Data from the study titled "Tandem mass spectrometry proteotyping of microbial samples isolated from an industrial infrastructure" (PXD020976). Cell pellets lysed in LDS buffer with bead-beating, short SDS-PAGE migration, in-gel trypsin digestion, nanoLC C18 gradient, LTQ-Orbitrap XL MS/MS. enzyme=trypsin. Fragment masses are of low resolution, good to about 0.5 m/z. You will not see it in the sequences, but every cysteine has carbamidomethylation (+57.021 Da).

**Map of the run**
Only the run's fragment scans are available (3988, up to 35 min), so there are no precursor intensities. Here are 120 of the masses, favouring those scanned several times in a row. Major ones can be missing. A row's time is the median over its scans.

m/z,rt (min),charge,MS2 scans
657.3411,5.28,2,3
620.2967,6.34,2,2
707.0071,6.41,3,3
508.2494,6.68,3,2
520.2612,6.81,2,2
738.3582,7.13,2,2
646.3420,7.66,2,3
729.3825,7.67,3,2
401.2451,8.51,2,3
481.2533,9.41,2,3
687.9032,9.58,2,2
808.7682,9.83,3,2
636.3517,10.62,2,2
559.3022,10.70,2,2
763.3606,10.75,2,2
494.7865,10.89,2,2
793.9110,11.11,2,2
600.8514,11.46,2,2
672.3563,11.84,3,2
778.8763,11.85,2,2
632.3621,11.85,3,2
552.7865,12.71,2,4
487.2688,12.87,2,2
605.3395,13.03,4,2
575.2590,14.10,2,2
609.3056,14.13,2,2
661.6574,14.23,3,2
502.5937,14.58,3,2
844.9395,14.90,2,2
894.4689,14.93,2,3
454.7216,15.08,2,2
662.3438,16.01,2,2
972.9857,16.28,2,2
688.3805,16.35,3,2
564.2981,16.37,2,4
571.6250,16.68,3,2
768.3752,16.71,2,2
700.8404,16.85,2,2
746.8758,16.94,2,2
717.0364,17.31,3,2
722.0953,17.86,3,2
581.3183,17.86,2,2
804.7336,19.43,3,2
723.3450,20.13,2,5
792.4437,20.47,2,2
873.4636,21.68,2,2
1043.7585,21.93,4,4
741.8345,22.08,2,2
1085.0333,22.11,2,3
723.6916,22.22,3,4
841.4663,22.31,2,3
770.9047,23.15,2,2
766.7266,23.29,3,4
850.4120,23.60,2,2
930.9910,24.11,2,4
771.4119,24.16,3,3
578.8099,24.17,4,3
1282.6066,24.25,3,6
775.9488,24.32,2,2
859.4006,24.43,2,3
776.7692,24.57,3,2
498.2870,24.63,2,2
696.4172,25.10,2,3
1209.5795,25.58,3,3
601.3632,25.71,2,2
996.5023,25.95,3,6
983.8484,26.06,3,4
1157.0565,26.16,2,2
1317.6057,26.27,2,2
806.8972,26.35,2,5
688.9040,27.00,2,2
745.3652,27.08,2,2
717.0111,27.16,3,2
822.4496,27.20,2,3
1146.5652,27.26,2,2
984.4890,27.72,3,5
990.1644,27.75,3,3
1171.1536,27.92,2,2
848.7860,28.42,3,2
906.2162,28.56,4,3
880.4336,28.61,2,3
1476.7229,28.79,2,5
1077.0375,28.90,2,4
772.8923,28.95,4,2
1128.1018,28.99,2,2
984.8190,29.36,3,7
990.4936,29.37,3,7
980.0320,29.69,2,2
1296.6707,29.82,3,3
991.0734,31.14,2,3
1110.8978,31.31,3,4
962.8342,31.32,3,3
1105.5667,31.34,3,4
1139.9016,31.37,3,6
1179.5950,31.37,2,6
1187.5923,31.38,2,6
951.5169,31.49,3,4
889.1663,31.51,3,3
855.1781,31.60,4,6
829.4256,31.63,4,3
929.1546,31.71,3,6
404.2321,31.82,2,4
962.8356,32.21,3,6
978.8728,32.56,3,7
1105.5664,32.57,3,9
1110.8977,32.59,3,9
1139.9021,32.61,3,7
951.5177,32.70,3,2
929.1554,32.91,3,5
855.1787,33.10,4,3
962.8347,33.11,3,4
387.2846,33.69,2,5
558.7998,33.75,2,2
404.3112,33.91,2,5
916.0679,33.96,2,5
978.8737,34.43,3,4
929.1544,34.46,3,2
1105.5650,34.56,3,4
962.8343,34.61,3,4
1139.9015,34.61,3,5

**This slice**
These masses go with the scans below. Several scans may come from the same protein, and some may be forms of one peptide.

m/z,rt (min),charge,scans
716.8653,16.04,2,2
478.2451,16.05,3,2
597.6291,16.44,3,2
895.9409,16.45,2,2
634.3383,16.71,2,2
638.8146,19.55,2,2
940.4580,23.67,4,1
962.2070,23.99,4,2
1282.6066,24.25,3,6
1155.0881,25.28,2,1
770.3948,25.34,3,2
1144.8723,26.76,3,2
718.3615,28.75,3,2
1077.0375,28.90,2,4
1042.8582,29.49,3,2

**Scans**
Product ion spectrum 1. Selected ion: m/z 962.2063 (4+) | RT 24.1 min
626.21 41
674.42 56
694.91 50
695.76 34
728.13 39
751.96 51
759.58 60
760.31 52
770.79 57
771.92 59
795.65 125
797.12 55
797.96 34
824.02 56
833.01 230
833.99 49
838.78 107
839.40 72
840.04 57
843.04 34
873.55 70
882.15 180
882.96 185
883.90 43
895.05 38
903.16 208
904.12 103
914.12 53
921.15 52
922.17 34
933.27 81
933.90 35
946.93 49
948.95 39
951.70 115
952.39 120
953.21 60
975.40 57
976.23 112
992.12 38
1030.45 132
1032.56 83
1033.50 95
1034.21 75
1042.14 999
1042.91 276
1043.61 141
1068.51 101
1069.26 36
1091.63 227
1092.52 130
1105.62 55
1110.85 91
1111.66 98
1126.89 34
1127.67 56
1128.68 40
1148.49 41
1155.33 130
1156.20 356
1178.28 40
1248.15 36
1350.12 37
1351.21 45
Ion assignments:
* 1032.56 = y9
* 795.65 = y14 2+
* 903.16 = y16 2+ +QS
* 1042.14 = y18 2+ +YD
* 1091.63 = y19 2+ +V
* 933.27 = y26 3+
* 952.39 = y27 3+ +G
* 1030.45 = y29 3+ +YA
* 1068.51 = y30 3+ +N
* 975.40 = b9-NH3
* 833.01 = y23 3+ or b17 2+
* 882.15 = y24 3+ or b18 2+
Assignment: EWSLGANYAGGPFSVGAVYDQSNQTTIATADNKEQR - 99%

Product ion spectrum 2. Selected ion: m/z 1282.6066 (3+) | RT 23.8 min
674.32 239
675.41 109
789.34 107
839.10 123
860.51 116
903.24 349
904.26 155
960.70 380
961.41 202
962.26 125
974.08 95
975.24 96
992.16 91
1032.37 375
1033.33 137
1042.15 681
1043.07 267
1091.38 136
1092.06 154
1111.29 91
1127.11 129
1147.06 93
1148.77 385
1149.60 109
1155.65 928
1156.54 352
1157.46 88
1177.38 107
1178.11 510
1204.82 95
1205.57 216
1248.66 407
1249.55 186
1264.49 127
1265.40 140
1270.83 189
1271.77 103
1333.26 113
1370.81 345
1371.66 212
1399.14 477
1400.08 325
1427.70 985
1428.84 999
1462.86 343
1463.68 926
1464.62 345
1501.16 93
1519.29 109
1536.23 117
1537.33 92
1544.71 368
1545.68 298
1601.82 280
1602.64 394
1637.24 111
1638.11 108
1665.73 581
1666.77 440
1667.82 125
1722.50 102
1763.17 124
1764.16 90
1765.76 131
Same neutral mass as scan 1, at another charge and at about the same time. The peaks in common include scan 1's y9, y18 2+ and y19 2+.
Ion assignments:
* 674.32 = y5
* 789.34 = y6 +D
* 860.51 = y7 +A
* 961.41 = y8 +T
* 1032.37 = y9 +A
* 839.10 = y15 2+
* 960.70 = y17 2+ +DQ
* 1042.15 = y18 2+ +Y
* 1091.38 = y19 2+ +V
* 1127.11 = y20 2+ +A
* 1155.65 = y21 2+ +G
* 1205.57 = y22 2+ +V
* 1248.66 = y23 2+ +S
* 1370.81 = y25 2+ +PF
* 1399.14 = y26 2+ +G
* 1427.70 = y27 2+ +G
* 1463.68 = y28 2+ +A
* 1544.71 = y29 2+ +Y
* 1601.82 = y30 2+ +N
* 1637.24 = y31 2+ +A
* 1665.73 = y32 2+ +G
* 1722.50 = y33 2+ +L
* 1148.77 = y33 3+
* 1765.76 = y34 2+ +S
* 675.41 = y5 13C
* 962.26 = y8 13C
* 1033.33 = y9 13C
Assignment: EWSLGANYAGGPFSVGAVYDQSNQTTIATADNKEQR - 99%

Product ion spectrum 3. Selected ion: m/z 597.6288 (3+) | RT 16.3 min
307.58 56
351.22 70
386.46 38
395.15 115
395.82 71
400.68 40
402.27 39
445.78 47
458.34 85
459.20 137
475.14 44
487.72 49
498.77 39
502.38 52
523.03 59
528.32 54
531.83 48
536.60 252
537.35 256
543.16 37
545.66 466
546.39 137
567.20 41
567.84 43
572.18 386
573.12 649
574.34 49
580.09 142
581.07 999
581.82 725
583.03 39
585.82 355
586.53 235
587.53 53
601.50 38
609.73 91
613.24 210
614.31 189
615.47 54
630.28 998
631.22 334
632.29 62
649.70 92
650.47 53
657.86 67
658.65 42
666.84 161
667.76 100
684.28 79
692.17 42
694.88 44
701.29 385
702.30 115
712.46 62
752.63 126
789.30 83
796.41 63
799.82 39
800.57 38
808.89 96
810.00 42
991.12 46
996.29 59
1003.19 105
Ion assignments:
* 402.27 = y3 +NLR
* 459.20 = y4 +G
* 573.12 = y5 +N
* 630.28 = y6 +G
* 701.29 = y7 +A
* 400.68 = y8 2+ +V
* 545.66 = b9 2+
* 581.07 = b10 2+ +A
* 609.73 = b11 2+ +G
* 666.84 = b12 2+ +N
* 752.63 = b14 2+ +GN
* 808.89 = b15 2+ +L
* 613.24 = y6-NH3
* 684.28 = y7-NH3
* 536.60 = b9-H2O 2+
* 572.18 = b10-H2O 2+
* 631.22 = y6 13C
* 702.30 = y7 13C
Assignment: WYHANFATVAGNGNLR - 99%

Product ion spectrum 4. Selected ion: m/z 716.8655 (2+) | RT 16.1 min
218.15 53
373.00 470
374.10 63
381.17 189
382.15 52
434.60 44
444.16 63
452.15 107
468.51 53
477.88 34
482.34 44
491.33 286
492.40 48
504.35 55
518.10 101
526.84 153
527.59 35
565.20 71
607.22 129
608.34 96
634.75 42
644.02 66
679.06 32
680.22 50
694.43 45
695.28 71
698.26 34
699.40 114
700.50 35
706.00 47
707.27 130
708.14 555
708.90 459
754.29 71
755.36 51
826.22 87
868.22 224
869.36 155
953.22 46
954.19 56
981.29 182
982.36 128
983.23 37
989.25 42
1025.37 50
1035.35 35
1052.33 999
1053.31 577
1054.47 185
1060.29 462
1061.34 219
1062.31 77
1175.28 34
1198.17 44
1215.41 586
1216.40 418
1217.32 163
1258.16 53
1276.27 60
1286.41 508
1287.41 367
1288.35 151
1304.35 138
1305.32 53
Ion assignments:
* 381.17 = y3 +YAK
* 452.15 = y4 +A
* 565.20 = y5 +L
* 826.22 = y7 +FN
* 989.25 = y8 +Y
* 1060.29 = y9 +A
* 1175.28 = y10 +D
* 373.00 = b3 +RTD
* 444.16 = b4 +A
* 607.22 = b5 +Y
* 754.29 = b6 +F
* 868.22 = b7 +N
* 981.29 = b8 +L
* 491.33 = b8 2+
* 1052.33 = b9 +A
* 526.84 = b9 2+
* 1215.41 = b10 +Y
* 1286.41 = b11 +A
* 1035.35 = b9-NH3
* 374.10 = b3 13C
* 382.15 = y3 13C
* 869.36 = b7 13C
* 982.36 = b8 13C
* 1053.31 = b9 13C
* 1061.34 = y9 13C
* 1216.40 = b10 13C
* 1287.41 = b11 13C
Assignment: RTDAYFNLAYAK - 99%

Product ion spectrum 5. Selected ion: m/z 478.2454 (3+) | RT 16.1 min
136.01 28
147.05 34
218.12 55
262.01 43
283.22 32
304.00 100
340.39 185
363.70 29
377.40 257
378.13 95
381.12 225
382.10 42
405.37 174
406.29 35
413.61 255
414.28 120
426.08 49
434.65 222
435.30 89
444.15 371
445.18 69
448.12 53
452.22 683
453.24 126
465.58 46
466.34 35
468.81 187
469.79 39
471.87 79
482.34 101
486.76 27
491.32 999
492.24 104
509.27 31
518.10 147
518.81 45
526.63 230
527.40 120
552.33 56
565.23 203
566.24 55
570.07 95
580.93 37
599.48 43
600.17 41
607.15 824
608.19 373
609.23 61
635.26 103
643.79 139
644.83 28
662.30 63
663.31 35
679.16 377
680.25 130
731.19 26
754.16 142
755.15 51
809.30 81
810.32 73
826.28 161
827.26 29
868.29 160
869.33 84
Same neutral mass as scan 4, at another charge and at about the same time. Shared peaks include scan 4's b6, b7, b8 2+, b9 2+, y3, y4, y5 and y7.
Ion assignments:
* 147.05 = y1 +K
* 218.12 = y2 +A
* 381.12 = y3 +Y
* 452.22 = y4 +A
* 565.23 = y5 +L
* 283.22 = y5 2+
* 679.16 = y6 +N
* 340.39 = y6 2+
* 826.28 = y7 +F
* 413.61 = y7 2+
* 444.15 = b4
* 607.15 = b5 +Y
* 304.00 = b5 2+
* 754.16 = b6 +F
* 378.13 = b6 2+
* 868.29 = b7 +N
* 434.65 = b7 2+
* 491.32 = b8 2+ +L
* 526.63 = b9 2+ +A
* 643.79 = b11 2+ +YA
* 662.30 = y6-NH3
* 809.30 = y7-NH3
* 482.34 = b8-H2O 2+
* 635.26 = b11-NH3 2+ or b11-H2O 2+
* 136.01 = imm. Y
* 382.10 = y3 13C
* 445.18 = b4 13C
* 453.24 = y4 13C
* 566.24 = y5 13C
* 663.31 = y6-NH3 13C
* 680.25 = y6 13C
* 755.15 = b6 13C
* 827.26 = y7 13C
* 869.33 = b7 13C
Assignment: RTDAYFNLAYAK - 99%

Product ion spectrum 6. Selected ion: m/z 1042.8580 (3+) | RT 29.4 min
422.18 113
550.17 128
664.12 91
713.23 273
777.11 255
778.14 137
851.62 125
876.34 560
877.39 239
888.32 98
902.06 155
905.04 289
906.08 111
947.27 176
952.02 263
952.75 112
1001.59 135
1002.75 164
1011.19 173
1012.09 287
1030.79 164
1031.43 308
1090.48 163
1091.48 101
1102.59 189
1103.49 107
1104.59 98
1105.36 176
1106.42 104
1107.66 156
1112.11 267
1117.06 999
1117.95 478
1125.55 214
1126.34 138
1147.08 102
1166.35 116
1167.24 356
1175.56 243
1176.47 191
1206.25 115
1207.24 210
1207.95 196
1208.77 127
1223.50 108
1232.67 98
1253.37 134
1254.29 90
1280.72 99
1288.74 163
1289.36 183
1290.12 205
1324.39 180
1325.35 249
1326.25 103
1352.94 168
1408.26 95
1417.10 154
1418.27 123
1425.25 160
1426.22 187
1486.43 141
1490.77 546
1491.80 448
Ion assignments:
* 422.18 = y3 +QFK
* 550.17 = y4 +Q
* 713.23 = y5 +Y
* 876.34 = y6 +Y
* 947.27 = y7 +A
* 1105.36 = y9 +GT
* 1206.25 = y10 +T
* 851.62 = y15 2+
* 902.06 = y16 2+ +T
* 1001.59 = y18 2+ +QA
* 1147.08 = y21 2+ +AGY
* 1175.56 = y22 2+ +G
* 1325.35 = y24 2+ +WL
* 664.12 = b5
* 777.11 = b6 +L
* 1253.37 = b11
* 1324.39 = b12 +A
* 1090.48 = b21 2+
* 1289.36 = b24 2+ +AYY
* 1352.94 = b25 2+ +Q
* 1417.10 = b26 2+ +Q
* 1490.77 = b27 2+ +F
* 888.32 = b8-NH3
* 952.02 = b18-H2O 2+
* 1117.06 = b22-H2O 2+
* 778.14 = b6 13C
* 877.39 = y6 13C
* 1106.42 = y9 13C
* 1254.29 = b11 13C
Assignment: SNLYWLGAGYQATPALTLTGTAYYQQFK - 99%

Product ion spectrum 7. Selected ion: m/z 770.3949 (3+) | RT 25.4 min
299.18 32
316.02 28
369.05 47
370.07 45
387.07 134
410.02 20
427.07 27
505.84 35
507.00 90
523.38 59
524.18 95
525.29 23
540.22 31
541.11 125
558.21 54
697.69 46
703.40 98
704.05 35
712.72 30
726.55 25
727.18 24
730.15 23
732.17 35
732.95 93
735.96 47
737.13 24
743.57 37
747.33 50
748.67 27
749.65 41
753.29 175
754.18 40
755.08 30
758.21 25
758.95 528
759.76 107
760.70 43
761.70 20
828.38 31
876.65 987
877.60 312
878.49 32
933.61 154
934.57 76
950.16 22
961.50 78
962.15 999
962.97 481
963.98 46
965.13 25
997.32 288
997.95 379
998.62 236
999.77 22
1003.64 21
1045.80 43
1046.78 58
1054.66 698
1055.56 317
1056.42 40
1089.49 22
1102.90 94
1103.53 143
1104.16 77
Ion assignments:
* 876.65 = y15 2+
* 933.61 = y16 2+ +N
* 962.15 = y17 2+ +G
* 997.95 = y18 2+ +A
* 1054.66 = y19 2+ +N
* 703.40 = y19 3+
* 316.02 = b3 +NSN
* 387.07 = b4 +A
* 558.21 = b6 +GN
* 540.22 = b6-H2O
* 541.11 = b6-NH3
Assignment: NSNAGNPWLFVVGTDYALSKR - 90%

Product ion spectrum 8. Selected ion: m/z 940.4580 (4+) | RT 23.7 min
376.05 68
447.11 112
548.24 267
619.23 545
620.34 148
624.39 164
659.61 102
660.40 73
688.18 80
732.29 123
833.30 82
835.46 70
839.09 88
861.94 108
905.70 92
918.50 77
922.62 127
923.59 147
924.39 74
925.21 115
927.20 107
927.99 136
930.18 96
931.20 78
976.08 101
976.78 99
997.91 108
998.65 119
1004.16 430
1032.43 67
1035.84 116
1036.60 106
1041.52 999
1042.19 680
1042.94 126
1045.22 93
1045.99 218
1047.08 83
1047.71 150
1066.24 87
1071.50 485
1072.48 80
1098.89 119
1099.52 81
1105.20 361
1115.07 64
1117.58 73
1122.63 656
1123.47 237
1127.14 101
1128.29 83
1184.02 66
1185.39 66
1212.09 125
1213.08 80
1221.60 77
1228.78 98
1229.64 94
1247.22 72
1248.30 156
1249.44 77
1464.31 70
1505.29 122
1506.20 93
Ion assignments:
* 376.05 = y3 +DNK
* 447.11 = y4 +A
* 548.24 = y5 +T
* 619.23 = y6 +A
* 732.29 = y7 +I
* 833.30 = y8 +T
* 835.46 = y15 2+
* 998.65 = y19 2+
* 1041.52 = y20 2+ +S
* 839.09 = b16 2+
* 1045.99 = b21 2+
* 1127.14 = b22 2+ +Y
* 1212.09 = y24-H2O 2+
* 1505.29 = b29-H2O 2+
* 624.39 = b11 2+ or b5-H2O
* 620.34 = y6 13C
Assignment: LGREWSLGANYAGGPFSVGAVYDQSNQTTIATADNK - 90%

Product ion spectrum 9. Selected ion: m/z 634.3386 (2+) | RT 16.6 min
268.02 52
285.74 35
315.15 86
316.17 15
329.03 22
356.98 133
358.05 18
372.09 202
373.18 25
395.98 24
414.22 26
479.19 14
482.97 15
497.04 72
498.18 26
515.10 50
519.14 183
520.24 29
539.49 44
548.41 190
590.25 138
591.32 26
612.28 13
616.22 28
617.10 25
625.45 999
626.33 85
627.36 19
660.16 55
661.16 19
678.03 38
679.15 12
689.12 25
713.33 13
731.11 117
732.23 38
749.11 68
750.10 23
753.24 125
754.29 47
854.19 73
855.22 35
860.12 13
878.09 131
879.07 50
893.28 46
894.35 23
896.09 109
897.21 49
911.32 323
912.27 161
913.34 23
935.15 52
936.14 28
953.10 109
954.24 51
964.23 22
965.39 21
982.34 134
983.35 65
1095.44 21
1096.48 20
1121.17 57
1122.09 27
Ion assignments:
* 315.15 = y3 +PAK
* 372.09 = y4 +G
* 519.14 = y5 +F
* 590.25 = y6 +A
* 753.24 = y7 +Y
* 854.19 = y8 +T
* 911.32 = y9 +G
* 982.34 = y10 +A
* 1095.44 = y11 +I
* 548.41 = y11 2+
* 356.98 = b4
* 414.22 = b5 +G
* 515.10 = b6 +T
* 678.03 = b7 +Y
* 749.11 = b8 +A
* 896.09 = b9 +F
* 953.10 = b10 +G
* 893.28 = y9-H2O
* 268.02 = b3-H2O
* 395.98 = b5-H2O
* 497.04 = b6-H2O
* 660.16 = b7-H2O
* 731.11 = b8-H2O
* 329.03 = a4
* 625.45 = parent-H2O 2+
* 358.05 = b4 13C
* 373.18 = y4 13C
* 498.18 = b6-H2O 13C
* 520.24 = y5 13C
* 591.32 = y6 13C
* 661.16 = b7-H2O 13C
* 679.15 = b7 13C
* 732.23 = b8-H2O 13C
* 750.10 = b8 13C
* 754.29 = y7 13C
* 855.22 = y8 13C
* 897.21 = b9 13C
* 912.27 = y9 13C
* 954.24 = b10 13C
* 983.35 = y10 13C
Assignment: ATIAGTYAFGPAK - 99%

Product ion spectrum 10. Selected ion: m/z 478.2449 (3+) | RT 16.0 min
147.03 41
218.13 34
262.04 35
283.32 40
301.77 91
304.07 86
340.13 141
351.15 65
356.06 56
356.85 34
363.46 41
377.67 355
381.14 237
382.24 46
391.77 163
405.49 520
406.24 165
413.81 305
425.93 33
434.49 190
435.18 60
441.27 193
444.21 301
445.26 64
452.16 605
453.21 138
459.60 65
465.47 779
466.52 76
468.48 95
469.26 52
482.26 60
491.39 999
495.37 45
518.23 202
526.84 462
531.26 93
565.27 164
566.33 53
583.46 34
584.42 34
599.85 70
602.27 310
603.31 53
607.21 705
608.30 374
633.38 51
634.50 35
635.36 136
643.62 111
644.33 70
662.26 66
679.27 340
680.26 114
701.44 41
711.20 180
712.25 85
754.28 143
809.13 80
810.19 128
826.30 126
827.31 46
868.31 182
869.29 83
The same precursor as scan 5 and at about the same time. Recurring here: that scan's y2, y3, y4, y5, y6, y6 2+, y7 and y7 2+.
Ion assignments:
* 147.03 = y1 +K
* 218.13 = y2 +A
* 381.14 = y3 +Y
* 452.16 = y4 +A
* 565.27 = y5 +L
* 679.27 = y6 +N
* 340.13 = y6 2+
* 826.30 = y7 +F
* 413.81 = y7 2+
* 495.37 = y8 2+ +Y
* 531.26 = y9 2+ +A
* 444.21 = b4
* 607.21 = b5 +Y
* 304.07 = b5 2+
* 754.28 = b6 +F
* 377.67 = b6 2+
* 868.31 = b7 +N
* 434.49 = b7 2+
* 491.39 = b8 2+ +L
* 526.84 = b9 2+ +A
* 643.62 = b11 2+ +YA
* 662.26 = y6-NH3
* 356.06 = b3-NH3
* 518.23 = b9-NH3 2+ or b9-H2O 2+
* 382.24 = y3 13C
* 445.26 = b4 13C
* 453.21 = y4 13C
* 566.33 = y5 13C
* 680.26 = y6 13C
* 827.31 = y7 13C
* 869.29 = b7 13C
Assignment: RTDAYFNLAYAK - 99%

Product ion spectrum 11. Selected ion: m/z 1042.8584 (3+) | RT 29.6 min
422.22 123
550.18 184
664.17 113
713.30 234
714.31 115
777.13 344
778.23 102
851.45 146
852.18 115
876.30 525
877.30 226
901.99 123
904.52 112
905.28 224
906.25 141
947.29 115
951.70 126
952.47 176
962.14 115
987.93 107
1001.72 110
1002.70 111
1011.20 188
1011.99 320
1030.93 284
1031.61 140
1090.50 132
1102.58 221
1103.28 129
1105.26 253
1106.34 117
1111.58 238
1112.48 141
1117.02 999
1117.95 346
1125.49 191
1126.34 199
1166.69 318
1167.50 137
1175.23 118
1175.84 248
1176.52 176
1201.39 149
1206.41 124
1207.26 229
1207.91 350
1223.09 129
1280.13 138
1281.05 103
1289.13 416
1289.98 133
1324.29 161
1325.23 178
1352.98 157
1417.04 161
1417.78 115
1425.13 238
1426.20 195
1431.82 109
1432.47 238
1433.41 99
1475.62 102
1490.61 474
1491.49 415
Same precursor as scan 6 and at about the same time. Shared peaks include scan 6's y7, y9, y10, y15 2+, y16 2+, y18 2+, y22 2+ and y24 2+.
Ion assignments:
* 422.22 = y3 +QFK
* 550.18 = y4 +Q
* 713.30 = y5 +Y
* 876.30 = y6 +Y
* 947.29 = y7 +A
* 1105.26 = y9 +GT
* 1206.41 = y10 +T
* 851.45 = y15 2+
* 901.99 = y16 2+ +T
* 1001.72 = y18 2+ +QA
* 1111.58 = y20 2+ +GY
* 1175.84 = y22 2+ +GA
* 1325.23 = y24 2+ +WL
* 664.17 = b5
* 777.13 = b6 +L
* 905.28 = b8 +GA
* 1125.49 = b10 +GY
* 904.52 = b17 2+
* 1011.99 = b19 2+ +LT
* 1090.50 = b21 2+ +GT
* 1126.34 = b22 2+ +A
* 1207.91 = b23 2+ +Y
* 1289.13 = b24 2+ +Y
* 1352.98 = b25 2+ +Q
* 1417.04 = b26 2+ +Q
* 1490.61 = b27 2+ +F
* 1166.69 = y22-H2O 2+
* 1030.93 = b20-H2O 2+
* 1117.02 = b22-H2O 2+
* 1280.13 = b24-H2O 2+
* 714.31 = y5 13C
* 778.23 = b6 13C
* 877.30 = y6 13C
* 906.25 = b8 13C
* 1106.34 = y9 13C
Assignment: SNLYWLGAGYQATPALTLTGTAYYQQFK - 99%

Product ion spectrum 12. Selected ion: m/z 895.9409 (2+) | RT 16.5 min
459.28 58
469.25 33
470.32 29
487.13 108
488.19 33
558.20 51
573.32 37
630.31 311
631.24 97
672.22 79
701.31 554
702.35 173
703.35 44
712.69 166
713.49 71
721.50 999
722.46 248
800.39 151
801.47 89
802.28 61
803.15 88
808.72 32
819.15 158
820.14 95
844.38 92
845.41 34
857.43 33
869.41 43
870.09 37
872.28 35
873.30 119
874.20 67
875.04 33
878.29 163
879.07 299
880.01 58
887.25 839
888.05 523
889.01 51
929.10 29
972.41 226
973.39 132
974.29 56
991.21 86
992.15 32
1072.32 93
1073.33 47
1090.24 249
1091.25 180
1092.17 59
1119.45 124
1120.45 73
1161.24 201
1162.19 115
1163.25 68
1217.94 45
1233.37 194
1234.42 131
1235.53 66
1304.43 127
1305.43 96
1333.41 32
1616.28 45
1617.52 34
The same neutral mass as scan 3, at another charge and at about the same time. Recurring here: that scan's y5, y6 and y7.
Ion assignments:
* 573.32 = y5
* 630.31 = y6 +G
* 701.31 = y7 +A
* 800.39 = y8 +V
* 972.41 = y10 +AT
* 1119.45 = y11 +F
* 1233.37 = y12 +N
* 1304.43 = y13 +A
* 721.50 = y14 2+ +H
* 803.15 = y15 2+ +Y
* 487.13 = b3 +WYH
* 558.20 = b4 +A
* 672.22 = b5 +N
* 819.15 = b6 +F
* 991.21 = b8 +AT
* 1090.24 = b9 +V
* 1161.24 = b10 +A
* 469.25 = b3-H2O
* 872.28 = b7-H2O
* 873.30 = b7-NH3
* 1072.32 = b9-H2O
* 488.19 = b3 13C
* 631.24 = y6 13C
* 702.35 = y7 13C
* 801.47 = y8 13C
* 820.14 = b6 13C
* 874.20 = b7-NH3 13C
* 992.15 = b8 13C
* 1091.25 = b9 13C
* 1120.45 = y11 13C
* 1162.19 = b10 13C
* 1234.42 = y12 13C
* 1305.43 = y13 13C
Assignment: WYHANFATVAGNGNLR - 99%

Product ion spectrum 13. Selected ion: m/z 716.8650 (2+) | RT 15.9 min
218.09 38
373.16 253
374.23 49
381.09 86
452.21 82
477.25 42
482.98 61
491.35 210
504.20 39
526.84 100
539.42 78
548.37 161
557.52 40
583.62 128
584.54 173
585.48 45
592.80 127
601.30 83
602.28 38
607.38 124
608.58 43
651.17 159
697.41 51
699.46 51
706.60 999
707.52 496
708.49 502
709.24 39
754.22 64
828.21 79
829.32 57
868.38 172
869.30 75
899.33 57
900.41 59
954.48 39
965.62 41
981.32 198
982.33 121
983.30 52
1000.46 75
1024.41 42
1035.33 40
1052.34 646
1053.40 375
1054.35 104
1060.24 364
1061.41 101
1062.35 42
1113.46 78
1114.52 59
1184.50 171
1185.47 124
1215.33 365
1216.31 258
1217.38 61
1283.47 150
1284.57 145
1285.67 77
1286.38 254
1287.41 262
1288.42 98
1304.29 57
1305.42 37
The same precursor as scan 4 and at about the same time. Recurring here: scan 4's b8 2+, b9, b9 2+, b10, b11, y3, y4 and y9.
Ion assignments:
* 218.09 = y2 +AK
* 381.09 = y3 +Y
* 452.21 = y4 +A
* 1060.24 = y9
* 373.16 = b3 +RTD
* 607.38 = b5 +AY
* 754.22 = b6 +F
* 868.38 = b7 +N
* 981.32 = b8 +L
* 491.35 = b8 2+
* 1052.34 = b9 +A
* 526.84 = b9 2+
* 1215.33 = b10 +Y
* 1286.38 = b11 +A
* 1035.33 = b9-NH3
* 1024.41 = a9
* 374.23 = b3 13C
* 869.30 = b7 13C
* 982.33 = b8 13C
* 1053.40 = b9 13C
* 1061.41 = y9 13C
* 1216.31 = b10 13C
Assignment: RTDAYFNLAYAK - 99%

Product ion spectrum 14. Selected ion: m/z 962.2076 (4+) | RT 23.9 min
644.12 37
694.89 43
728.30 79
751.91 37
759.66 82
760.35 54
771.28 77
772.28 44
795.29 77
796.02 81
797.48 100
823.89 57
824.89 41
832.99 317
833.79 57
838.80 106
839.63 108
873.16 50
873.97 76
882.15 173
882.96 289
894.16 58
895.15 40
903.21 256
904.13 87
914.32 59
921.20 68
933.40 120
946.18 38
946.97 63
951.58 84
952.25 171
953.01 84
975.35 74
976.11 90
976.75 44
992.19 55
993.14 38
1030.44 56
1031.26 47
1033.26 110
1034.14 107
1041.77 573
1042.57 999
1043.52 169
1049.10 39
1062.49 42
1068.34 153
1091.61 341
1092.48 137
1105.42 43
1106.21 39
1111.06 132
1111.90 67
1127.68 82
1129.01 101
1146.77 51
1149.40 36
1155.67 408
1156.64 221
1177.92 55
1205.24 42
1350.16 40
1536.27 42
Same neutral mass as scan 2, at another charge and at about the same time. The peaks in common include that scan's y18 2+, y19 2+, y21 2+ and y22 2+.
Ion assignments:
* 1041.77 = y18 2+
* 1091.61 = y19 2+ +V
* 1155.67 = y21 2+ +GA
* 1205.24 = y22 2+ +V
* 933.40 = y26 3+
* 952.25 = y27 3+ +G
* 976.11 = y28 3+ +A
* 1068.34 = y30 3+ +NY
* 1111.06 = y32 3+ +GA
* 797.48 = b16 2+
* 1129.01 = b22 2+
* 771.28 = y6-H2O
* 975.35 = b9-NH3
* 832.99 = y23 3+ or b17 2+
* 882.15 = y24 3+ or b18 2+
* 903.21 = y16 2+ or b8-H2O
* 772.28 = y6-H2O 13C
Assignment: EWSLGANYAGGPFSVGAVYDQSNQTTIATADNKEQR - 99%

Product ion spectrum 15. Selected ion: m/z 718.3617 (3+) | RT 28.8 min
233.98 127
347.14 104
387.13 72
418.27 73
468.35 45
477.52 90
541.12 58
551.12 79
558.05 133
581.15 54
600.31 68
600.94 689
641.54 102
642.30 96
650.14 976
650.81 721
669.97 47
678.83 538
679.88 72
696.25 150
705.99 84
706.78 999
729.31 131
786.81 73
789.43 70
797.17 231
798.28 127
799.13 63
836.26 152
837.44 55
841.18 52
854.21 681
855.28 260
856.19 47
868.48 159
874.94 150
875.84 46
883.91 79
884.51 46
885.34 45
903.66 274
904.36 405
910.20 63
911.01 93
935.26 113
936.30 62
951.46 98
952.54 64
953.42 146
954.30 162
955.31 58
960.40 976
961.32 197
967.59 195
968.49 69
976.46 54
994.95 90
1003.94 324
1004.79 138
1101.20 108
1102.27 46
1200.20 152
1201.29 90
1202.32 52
Against scan 7, the neutral mass is about 156.10 Da lighter. Shared peaks include scan 7's b4 and b6. Moved by the same mass, divided by the ion's charge: scan 7's y17 2+ to 883.91 (y16 2+ here), y19 2+ to 976.46 (y18 2+ here).
Ion assignments:
* 233.98 = y2 +SK
* 347.14 = y3 +L
* 418.27 = y4 +A
* 581.15 = y5 +Y
* 696.25 = y6 +D
* 797.17 = y7 +T
* 854.21 = y8 +G
* 953.42 = y9 +V
* 600.31 = y11 2+ +FV
* 883.91 = y16 2+
* 976.46 = y18 2+ +NA
* 387.13 = b4
* 558.05 = b6 +GN
* 841.18 = b8 +PW
* 954.30 = b9 +L
* 1101.20 = b10 +F
* 551.12 = b10 2+
* 600.94 = b11 2+ +V
* 650.14 = b12 2+ +V
* 678.83 = b13 2+ +G
* 729.31 = b14 2+ +T
* 786.81 = b15 2+ +D
* 868.48 = b16 2+ +Y
* 904.36 = b17 2+ +A
* 960.40 = b18 2+ +L
* 1003.94 = b19 2+ +S
* 836.26 = y8-H2O
* 935.26 = y9-H2O
* 789.43 = y14-H2O 2+
* 874.94 = y16-H2O 2+
* 967.59 = y18-H2O 2+
* 541.12 = b6-NH3
* 951.46 = b18-H2O 2+
* 994.95 = b19-H2O 2+
* 477.52 = y9 2+ or b9 2+
* 837.44 = y8-H2O 13C
* 955.31 = b9 13C
* 1102.27 = b10 13C
Assignment: NSNAGNPWLFVVGTDYALSK - 99%

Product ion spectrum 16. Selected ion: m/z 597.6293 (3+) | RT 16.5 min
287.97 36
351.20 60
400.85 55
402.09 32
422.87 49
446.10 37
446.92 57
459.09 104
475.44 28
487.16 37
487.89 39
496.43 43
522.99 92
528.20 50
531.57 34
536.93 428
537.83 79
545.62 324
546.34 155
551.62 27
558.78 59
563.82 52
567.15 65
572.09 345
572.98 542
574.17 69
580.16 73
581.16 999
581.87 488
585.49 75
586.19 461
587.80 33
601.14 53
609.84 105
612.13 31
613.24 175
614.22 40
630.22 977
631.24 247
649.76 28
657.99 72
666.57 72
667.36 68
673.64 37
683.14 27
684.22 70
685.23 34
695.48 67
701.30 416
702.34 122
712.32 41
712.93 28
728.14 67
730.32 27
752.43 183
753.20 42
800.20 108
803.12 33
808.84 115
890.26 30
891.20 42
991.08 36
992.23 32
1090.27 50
Same neutral mass as scan 12, in a different charge state and at about the same time. Shared peaks include that scan's b9, y5, y6, y7 and y8.
Ion assignments:
* 287.97 = y2 +LR
* 459.09 = y4 +GN
* 572.98 = y5 +N
* 630.22 = y6 +G
* 701.30 = y7 +A
* 800.20 = y8 +V
* 890.26 = b7
* 1090.27 = b9 +TV
* 545.62 = b9 2+
* 581.16 = b10 2+ +A
* 609.84 = b11 2+ +G
* 752.43 = b14 2+ +NGN
* 808.84 = b15 2+ +L
* 612.13 = y6-H2O
* 613.24 = y6-NH3
* 684.22 = y7-NH3
* 572.09 = b10-H2O 2+
* 574.17 = y5 13C
* 614.22 = y6-NH3 13C
* 631.24 = y6 13C
* 685.23 = y7-NH3 13C
* 702.34 = y7 13C
Assignment: WYHANFATVAGNGNLR - 99%

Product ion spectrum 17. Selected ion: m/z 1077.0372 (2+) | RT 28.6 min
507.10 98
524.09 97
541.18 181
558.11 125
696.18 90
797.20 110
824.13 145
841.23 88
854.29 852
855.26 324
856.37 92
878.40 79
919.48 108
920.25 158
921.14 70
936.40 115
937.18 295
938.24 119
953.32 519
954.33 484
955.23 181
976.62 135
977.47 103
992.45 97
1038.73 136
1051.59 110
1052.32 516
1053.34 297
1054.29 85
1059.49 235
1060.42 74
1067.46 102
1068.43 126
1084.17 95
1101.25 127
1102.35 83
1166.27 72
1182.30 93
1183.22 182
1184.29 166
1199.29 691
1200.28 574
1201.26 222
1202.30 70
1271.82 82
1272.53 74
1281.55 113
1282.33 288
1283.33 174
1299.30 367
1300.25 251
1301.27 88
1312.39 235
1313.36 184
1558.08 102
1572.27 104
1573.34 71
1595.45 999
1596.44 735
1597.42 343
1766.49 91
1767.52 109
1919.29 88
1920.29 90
Same neutral mass as scan 15, at another charge and at about the same time. Shared peaks include scan 15's b6, b8, b10, y6, y7, y8, y9 and y18 2+.
Ion assignments:
* 696.18 = y6
* 797.20 = y7 +T
* 854.29 = y8 +G
* 953.32 = y9 +V
* 1052.32 = y10 +V
* 1199.29 = y11 +F
* 1312.39 = y12 +L
* 1595.45 = y14 +PW
* 1766.49 = y16 +GN
* 919.48 = y17 2+ +A
* 976.62 = y18 2+ +N
* 558.11 = b6
* 841.23 = b8 +PW
* 1101.25 = b10 +LF
* 1299.30 = b12 +VV
* 1572.27 = b15 +GTD
* 824.13 = b8-NH3
* 937.18 = b9-NH3
* 1084.17 = b10-NH3
* 1183.22 = b11-NH3
* 1282.33 = b12-NH3
* 1182.30 = b11-H2O or y11-NH3
* 855.26 = y8 13C
* 938.24 = b9-NH3 13C
* 1053.34 = y10 13C
* 1102.35 = b10 13C
* 1184.29 = b11-NH3 13C
* 1283.33 = b12-NH3 13C
* 1300.25 = b12 13C
* 1313.36 = y12 13C
* 1573.34 = b15 13C
* 1596.44 = y14 13C
* 1767.52 = y16 13C
Assignment: NSNAGNPWLFVVGTDYALSK - 99%

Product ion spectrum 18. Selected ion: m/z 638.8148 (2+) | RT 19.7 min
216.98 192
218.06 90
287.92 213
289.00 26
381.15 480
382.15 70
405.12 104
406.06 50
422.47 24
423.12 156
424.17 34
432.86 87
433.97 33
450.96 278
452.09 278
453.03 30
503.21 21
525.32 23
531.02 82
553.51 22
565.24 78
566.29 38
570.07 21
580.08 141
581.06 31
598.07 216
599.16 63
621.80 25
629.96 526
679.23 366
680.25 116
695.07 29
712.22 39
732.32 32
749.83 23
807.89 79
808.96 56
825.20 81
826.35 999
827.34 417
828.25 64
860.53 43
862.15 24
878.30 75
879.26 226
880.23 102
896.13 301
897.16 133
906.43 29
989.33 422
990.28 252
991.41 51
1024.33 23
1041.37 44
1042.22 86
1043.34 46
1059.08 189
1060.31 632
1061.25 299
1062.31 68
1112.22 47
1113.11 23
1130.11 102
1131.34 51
Relative to scan 10, this peptide measures about 156.10 Da lighter. Shared peaks include that scan's y3, y5, y6, y7 and y9 2+. Moved by the same mass: scan 10's b4 to 287.92 (b3 here), b5 to 450.96 (b4 here), b6 to 598.07 (b5 here), b7 to 712.22 (b6 here).
Ion assignments:
* 381.15 = y3 +YAK
* 565.24 = y5 +LA
* 679.23 = y6 +N
* 826.35 = y7 +F
* 989.33 = y8 +Y
* 1060.31 = y9 +A
* 531.02 = y9 2+
* 216.98 = b2 +TD
* 287.92 = b3 +A
* 450.96 = b4 +Y
* 598.07 = b5 +F
* 712.22 = b6 +N
* 825.20 = b7 +L
* 896.13 = b8 +A
* 1059.08 = b9 +Y
* 1130.11 = b10 +A
* 432.86 = b4-H2O
* 580.08 = b5-H2O
* 695.07 = b6-NH3
* 878.30 = b8-H2O
* 879.26 = b8-NH3
* 1041.37 = b9-H2O
* 1042.22 = b9-NH3
* 1112.22 = b10-H2O
* 423.12 = a4
* 570.07 = a5
* 629.96 = parent-H2O 2+
* 382.15 = y3 13C
* 433.97 = b4-H2O 13C
* 566.29 = y5 13C
* 581.06 = b5-H2O 13C
* 599.16 = b5 13C
* 680.25 = y6 13C
* 827.34 = y7 13C
* 880.23 = b8-NH3 13C
* 897.16 = b8 13C
* 990.28 = y8 13C
* 1061.25 = y9 13C
* 1113.11 = b10-H2O 13C
Assignment: TDAYFNLAYAK - 99%

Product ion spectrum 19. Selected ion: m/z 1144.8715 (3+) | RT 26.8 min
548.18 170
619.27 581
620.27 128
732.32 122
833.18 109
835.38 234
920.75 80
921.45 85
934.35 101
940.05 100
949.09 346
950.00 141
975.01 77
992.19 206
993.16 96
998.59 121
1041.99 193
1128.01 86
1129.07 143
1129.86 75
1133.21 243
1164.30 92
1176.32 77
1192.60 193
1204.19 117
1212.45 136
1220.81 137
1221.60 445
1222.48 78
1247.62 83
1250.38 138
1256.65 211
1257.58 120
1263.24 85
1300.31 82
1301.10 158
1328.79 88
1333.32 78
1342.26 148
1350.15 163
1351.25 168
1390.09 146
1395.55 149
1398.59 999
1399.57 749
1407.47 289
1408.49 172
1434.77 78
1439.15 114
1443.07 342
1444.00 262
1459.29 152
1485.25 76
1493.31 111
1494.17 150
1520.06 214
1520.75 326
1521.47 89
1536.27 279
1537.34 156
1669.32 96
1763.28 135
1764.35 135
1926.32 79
Relative to scan 8, the neutral mass is about 326.21 Da lighter. The peaks in common include scan 8's y5, y6, y7, y8, y15 2+, y19 2+ and y20 2+.
Ion assignments:
* 548.18 = y5
* 619.27 = y6 +A
* 732.32 = y7 +I
* 833.18 = y8 +T
* 934.35 = y9 +T
* 1176.32 = y11 +NQ
* 1263.24 = y12 +S
* 1669.32 = y15 +YDQ
* 835.38 = y15 2+
* 920.75 = y17 2+ +AV
* 949.09 = y18 2+ +G
* 998.59 = y19 2+ +V
* 1041.99 = y20 2+ +S
* 1164.30 = y22 2+ +PF
* 1192.60 = y23 2+ +G
* 1220.81 = y24 2+ +G
* 1256.65 = y25 2+ +A
* 1395.55 = y27 2+ +NY
* 1459.29 = y29 2+ +GA
* 992.19 = b9
* 1129.07 = b22 2+
* 1250.38 = b24 2+ +NQ
* 1300.31 = b25 2+ +T
* 1351.25 = b26 2+ +T
* 1407.47 = b27 2+ +I
* 1443.07 = b28 2+ +A
* 1247.62 = y25-H2O 2+
* 975.01 = b9-NH3
* 1333.32 = b13-NH3
* 1398.59 = b27-H2O 2+
* 1434.77 = b28-NH3 2+
* 1520.06 = b30-H2O 2+
* 620.27 = y6 13C
* 993.16 = b9 13C
Assignment: EWSLGANYAGGPFSVGAVYDQSNQTTIATADNK - 99%

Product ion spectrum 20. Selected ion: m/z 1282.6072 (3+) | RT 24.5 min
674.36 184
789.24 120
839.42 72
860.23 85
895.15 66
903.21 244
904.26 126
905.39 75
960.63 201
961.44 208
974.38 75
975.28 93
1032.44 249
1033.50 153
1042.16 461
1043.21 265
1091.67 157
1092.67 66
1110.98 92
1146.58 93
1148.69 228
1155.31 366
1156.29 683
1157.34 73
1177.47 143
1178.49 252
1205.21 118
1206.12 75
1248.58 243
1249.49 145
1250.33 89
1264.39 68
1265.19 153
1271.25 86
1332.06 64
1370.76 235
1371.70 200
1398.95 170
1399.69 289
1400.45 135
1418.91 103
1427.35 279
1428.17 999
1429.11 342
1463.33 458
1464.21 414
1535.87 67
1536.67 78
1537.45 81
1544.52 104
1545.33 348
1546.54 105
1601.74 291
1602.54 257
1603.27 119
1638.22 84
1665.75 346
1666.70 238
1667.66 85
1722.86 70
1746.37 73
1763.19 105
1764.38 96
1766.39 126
The same neutral mass as scan 14, at another charge. Recurring here: scan 14's y18 2+, y19 2+, y21 2+, y22 2+ and y32 3+.
Ion assignments:
* 674.36 = y5
* 789.24 = y6 +D
* 860.23 = y7 +A
* 961.44 = y8 +T
* 1032.44 = y9 +A
* 960.63 = y17 2+
* 1042.16 = y18 2+ +Y
* 1091.67 = y19 2+ +V
* 1155.31 = y21 2+ +GA
* 1205.21 = y22 2+ +V
* 1248.58 = y23 2+ +S
* 1370.76 = y25 2+ +PF
* 1428.17 = y27 2+ +GG
* 1463.33 = y28 2+ +A
* 1544.52 = y29 2+ +Y
* 1601.74 = y30 2+ +N
* 1665.75 = y32 2+ +GA
* 1110.98 = y32 3+
* 1148.69 = y33 3+ +L
* 1536.67 = b15
* 1146.58 = y21-H2O 2+
* 1535.87 = y29-H2O 2+
* 974.38 = b9-H2O
* 903.21 = y16 2+ or b8-H2O
* 1033.50 = y9 13C
Assignment: EWSLGANYAGGPFSVGAVYDQSNQTTIATADNKEQR - 99%

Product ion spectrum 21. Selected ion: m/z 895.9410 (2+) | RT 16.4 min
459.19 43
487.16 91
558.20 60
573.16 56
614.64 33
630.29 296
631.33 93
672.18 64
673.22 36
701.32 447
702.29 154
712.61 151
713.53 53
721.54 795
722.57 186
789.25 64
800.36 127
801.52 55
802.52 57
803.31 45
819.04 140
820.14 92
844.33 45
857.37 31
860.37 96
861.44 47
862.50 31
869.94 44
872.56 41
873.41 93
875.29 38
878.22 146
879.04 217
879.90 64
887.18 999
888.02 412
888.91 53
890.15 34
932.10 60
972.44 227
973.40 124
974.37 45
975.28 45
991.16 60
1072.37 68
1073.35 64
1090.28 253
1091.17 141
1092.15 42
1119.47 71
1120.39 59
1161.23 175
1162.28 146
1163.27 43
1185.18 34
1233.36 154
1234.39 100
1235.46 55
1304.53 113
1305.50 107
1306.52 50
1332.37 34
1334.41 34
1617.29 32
The same precursor as scan 12 and at about the same time. Recurring here: scan 12's y6, y7, y8, y10, y11, y12, y13 and y14 2+.
Ion assignments:
* 573.16 = y5
* 630.29 = y6 +G
* 701.32 = y7 +A
* 800.36 = y8 +V
* 972.44 = y10 +AT
* 1119.47 = y11 +F
* 1233.36 = y12 +N
* 1304.53 = y13 +A
* 721.54 = y14 2+ +H
* 487.16 = b3 +WYH
* 558.20 = b4 +A
* 672.18 = b5 +N
* 819.04 = b6 +F
* 991.16 = b8 +AT
* 1090.28 = b9 +V
* 1161.23 = b10 +A
* 1332.37 = b12 +GN
* 873.41 = b7-NH3
* 1072.37 = b9-H2O
* 887.18 = parent-H2O 2+
* 631.33 = y6 13C
* 673.22 = b5 13C
* 702.29 = y7 13C
* 801.52 = y8 13C
* 820.14 = b6 13C
* 1091.17 = b9 13C
* 1120.39 = y11 13C
* 1162.28 = b10 13C
* 1234.39 = y12 13C
* 1305.50 = y13 13C
Assignment: WYHANFATVAGNGNLR - 99%

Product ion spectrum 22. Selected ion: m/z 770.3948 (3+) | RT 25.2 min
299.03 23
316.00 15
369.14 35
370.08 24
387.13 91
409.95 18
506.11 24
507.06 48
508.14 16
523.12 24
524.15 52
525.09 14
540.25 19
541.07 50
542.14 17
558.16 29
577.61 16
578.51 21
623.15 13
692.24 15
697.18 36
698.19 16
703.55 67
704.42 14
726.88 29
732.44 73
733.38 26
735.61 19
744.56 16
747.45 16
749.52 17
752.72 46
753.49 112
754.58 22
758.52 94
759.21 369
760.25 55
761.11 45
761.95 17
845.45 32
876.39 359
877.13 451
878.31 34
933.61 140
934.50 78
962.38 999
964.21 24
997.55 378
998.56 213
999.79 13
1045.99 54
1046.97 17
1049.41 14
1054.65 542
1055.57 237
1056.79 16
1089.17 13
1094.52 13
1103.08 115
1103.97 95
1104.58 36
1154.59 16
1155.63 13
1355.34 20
The same precursor as scan 7 and at about the same time. Recurring here: that scan's b4, b6, y15 2+, y16 2+, y17 2+, y18 2+, y19 2+ and y19 3+.
Ion assignments:
* 876.39 = y15 2+
* 933.61 = y16 2+ +N
* 962.38 = y17 2+ +G
* 997.55 = y18 2+ +A
* 1054.65 = y19 2+ +N
* 703.55 = y19 3+
* 732.44 = y20 3+ +S
* 387.13 = b4
* 558.16 = b6 +GN
* 299.03 = b3-NH3
Assignment: NSNAGNPWLFVVGTDYALSKR - 90%

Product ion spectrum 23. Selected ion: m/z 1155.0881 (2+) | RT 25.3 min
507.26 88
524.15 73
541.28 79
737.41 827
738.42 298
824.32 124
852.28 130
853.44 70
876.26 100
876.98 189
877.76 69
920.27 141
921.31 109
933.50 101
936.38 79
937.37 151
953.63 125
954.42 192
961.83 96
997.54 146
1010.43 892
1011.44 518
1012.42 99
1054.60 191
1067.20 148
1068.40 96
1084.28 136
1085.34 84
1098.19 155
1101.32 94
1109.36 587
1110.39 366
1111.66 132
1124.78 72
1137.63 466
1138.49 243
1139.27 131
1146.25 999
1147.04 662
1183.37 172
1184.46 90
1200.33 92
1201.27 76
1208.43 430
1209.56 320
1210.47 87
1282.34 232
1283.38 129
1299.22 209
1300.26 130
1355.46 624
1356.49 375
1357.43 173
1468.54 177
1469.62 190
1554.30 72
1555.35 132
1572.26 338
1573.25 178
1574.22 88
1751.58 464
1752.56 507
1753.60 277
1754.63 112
The same neutral mass as scan 22, at another charge and at about the same time. The peaks in common include scan 22's y15 2+, y16 2+, y18 2+ and y19 2+.
Ion assignments:
* 737.41 = y6
* 852.28 = y7 +D
* 1010.43 = y9 +GT
* 1109.36 = y10 +V
* 1208.43 = y11 +V
* 1355.46 = y12 +F
* 1468.54 = y13 +L
* 1751.58 = y15 +PW
* 876.26 = y15 2+
* 933.50 = y16 2+ +N
* 961.83 = y17 2+ +G
* 997.54 = y18 2+ +A
* 1054.60 = y19 2+ +N
* 1098.19 = y20 2+ +S
* 954.42 = b9
* 1101.32 = b10 +F
* 1200.33 = b11 +V
* 1299.22 = b12 +V
* 541.28 = b6-NH3
* 937.37 = b9-NH3
* 1084.28 = b10-NH3
* 1183.37 = b11-NH3
* 1282.34 = b12-NH3
* 1554.30 = b15-H2O
* 1146.25 = parent-H2O 2+
* 738.42 = y6 13C
* 853.44 = y7 13C
* 1011.44 = y9 13C
* 1085.34 = b10-NH3 13C
* 1110.39 = y10 13C
* 1184.46 = b11-NH3 13C
* 1201.27 = b11 13C
* 1209.56 = y11 13C
* 1283.38 = b12-NH3 13C
* 1300.26 = b12 13C
* 1469.62 = y13 13C
* 1752.56 = y15 13C
Assignment: NSNAGNPWLFVVGTDYALSKR - 99%

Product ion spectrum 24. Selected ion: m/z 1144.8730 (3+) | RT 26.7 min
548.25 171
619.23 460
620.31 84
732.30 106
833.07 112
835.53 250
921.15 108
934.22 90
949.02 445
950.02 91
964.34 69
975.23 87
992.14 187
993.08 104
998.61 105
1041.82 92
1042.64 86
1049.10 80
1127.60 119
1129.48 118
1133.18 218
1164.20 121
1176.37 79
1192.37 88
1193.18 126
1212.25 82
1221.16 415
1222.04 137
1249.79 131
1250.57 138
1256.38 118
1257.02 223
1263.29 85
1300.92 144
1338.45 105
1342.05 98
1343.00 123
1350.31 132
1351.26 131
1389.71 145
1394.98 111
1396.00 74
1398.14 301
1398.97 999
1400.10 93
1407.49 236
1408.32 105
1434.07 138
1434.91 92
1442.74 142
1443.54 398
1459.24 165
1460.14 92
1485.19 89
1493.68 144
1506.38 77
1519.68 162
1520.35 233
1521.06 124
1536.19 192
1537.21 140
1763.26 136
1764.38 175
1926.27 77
The same precursor as scan 19 and at about the same time. Shared peaks include that scan's y18 2+, y19 2+, y20 2+, y22 2+, y23 2+, y24 2+, y25 2+ and y29 2+.
Ion assignments:
* 548.25 = y5
* 619.23 = y6 +A
* 732.30 = y7 +I
* 934.22 = y9 +TT
* 1176.37 = y11 +NQ
* 835.53 = y15 2+
* 949.02 = y18 2+ +GAV
* 998.61 = y19 2+ +V
* 1041.82 = y20 2+ +S
* 1164.20 = y22 2+ +PF
* 1192.37 = y23 2+ +G
* 1221.16 = y24 2+ +G
* 1257.02 = y25 2+ +A
* 1338.45 = y26 2+ +Y
* 1394.98 = y27 2+ +N
* 1459.24 = y29 2+ +GA
* 833.07 = b17 2+
* 1129.48 = b22 2+
* 1300.92 = b25 2+ +NQT
* 1407.49 = b27 2+ +TI
* 1443.54 = b28 2+ +A
* 1493.68 = b29 2+ +T
* 1212.25 = y24-H2O 2+
* 1519.68 = b15-NH3
* 1342.05 = b26-H2O 2+
* 1398.97 = b27-H2O 2+
* 1520.35 = b30-H2O 2+
* 620.31 = y6 13C
Assignment: EWSLGANYAGGPFSVGAVYDQSNQTTIATADNK - 99%

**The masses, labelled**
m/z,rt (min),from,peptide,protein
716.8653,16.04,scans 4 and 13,RTDAYFNLAYAK,Outer membrane porin protein (A0ABM9IP99)
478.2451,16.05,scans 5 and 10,RTDAYFNLAYAK,Outer membrane porin protein (A0ABM9IP99)
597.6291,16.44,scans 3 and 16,WYHANFATVAGNGNLR,Outer membrane porin protein (A0ABM9IP99)
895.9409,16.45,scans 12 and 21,WYHANFATVAGNGNLR,Outer membrane porin protein (A0ABM9IP99)
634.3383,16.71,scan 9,ATIAGTYAFGPAK,Outer membrane porin protein (A0ABM9IP99)
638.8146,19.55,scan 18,TDAYFNLAYAK,Outer membrane porin protein (A0ABM9IP99)
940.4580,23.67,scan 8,LGREWSLGANYAGGPFSVGAVYDQSNQTTIATADNK,Outer membrane porin protein (A0ABM9IP99)
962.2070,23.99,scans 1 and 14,EWSLGANYAGGPFSVGAVYDQSNQTTIATADNKEQR,Outer membrane porin protein (A0ABM9IP99)
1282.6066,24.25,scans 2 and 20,EWSLGANYAGGPFSVGAVYDQSNQTTIATADNKEQR,Outer membrane porin protein (A0ABM9IP99)
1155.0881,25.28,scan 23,NSNAGNPWLFVVGTDYALSKR,Outer membrane porin protein (A0ABM9IP99)
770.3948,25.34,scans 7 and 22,NSNAGNPWLFVVGTDYALSKR,Outer membrane porin protein (A0ABM9IP99)
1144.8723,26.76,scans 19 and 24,EWSLGANYAGGPFSVGAVYDQSNQTTIATADNK,Outer membrane porin protein (A0ABM9IP99)
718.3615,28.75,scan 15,NSNAGNPWLFVVGTDYALSK,Outer membrane porin protein (A0ABM9IP99)
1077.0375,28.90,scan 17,NSNAGNPWLFVVGTDYALSK,Outer membrane porin protein (A0ABM9IP99)
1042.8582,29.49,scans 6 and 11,SNLYWLGAGYQATPALTLTGTAYYQQFK,Outer membrane porin protein (A0ABM9IP99)

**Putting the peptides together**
- Scans 1, 2, 3, 4, 5, 6, 7, 8, 9, 10, 11, 12, 13, 14, 15, 16, 17, 18, 19, 20, 21, 22, 23 and 24: 10 peptides of Outer membrane porin protein (R38712_02872, A0ABM9IP99, Ralstonia pickettii). These scans cover residues 186-237 and 244-319 of its 374 residues.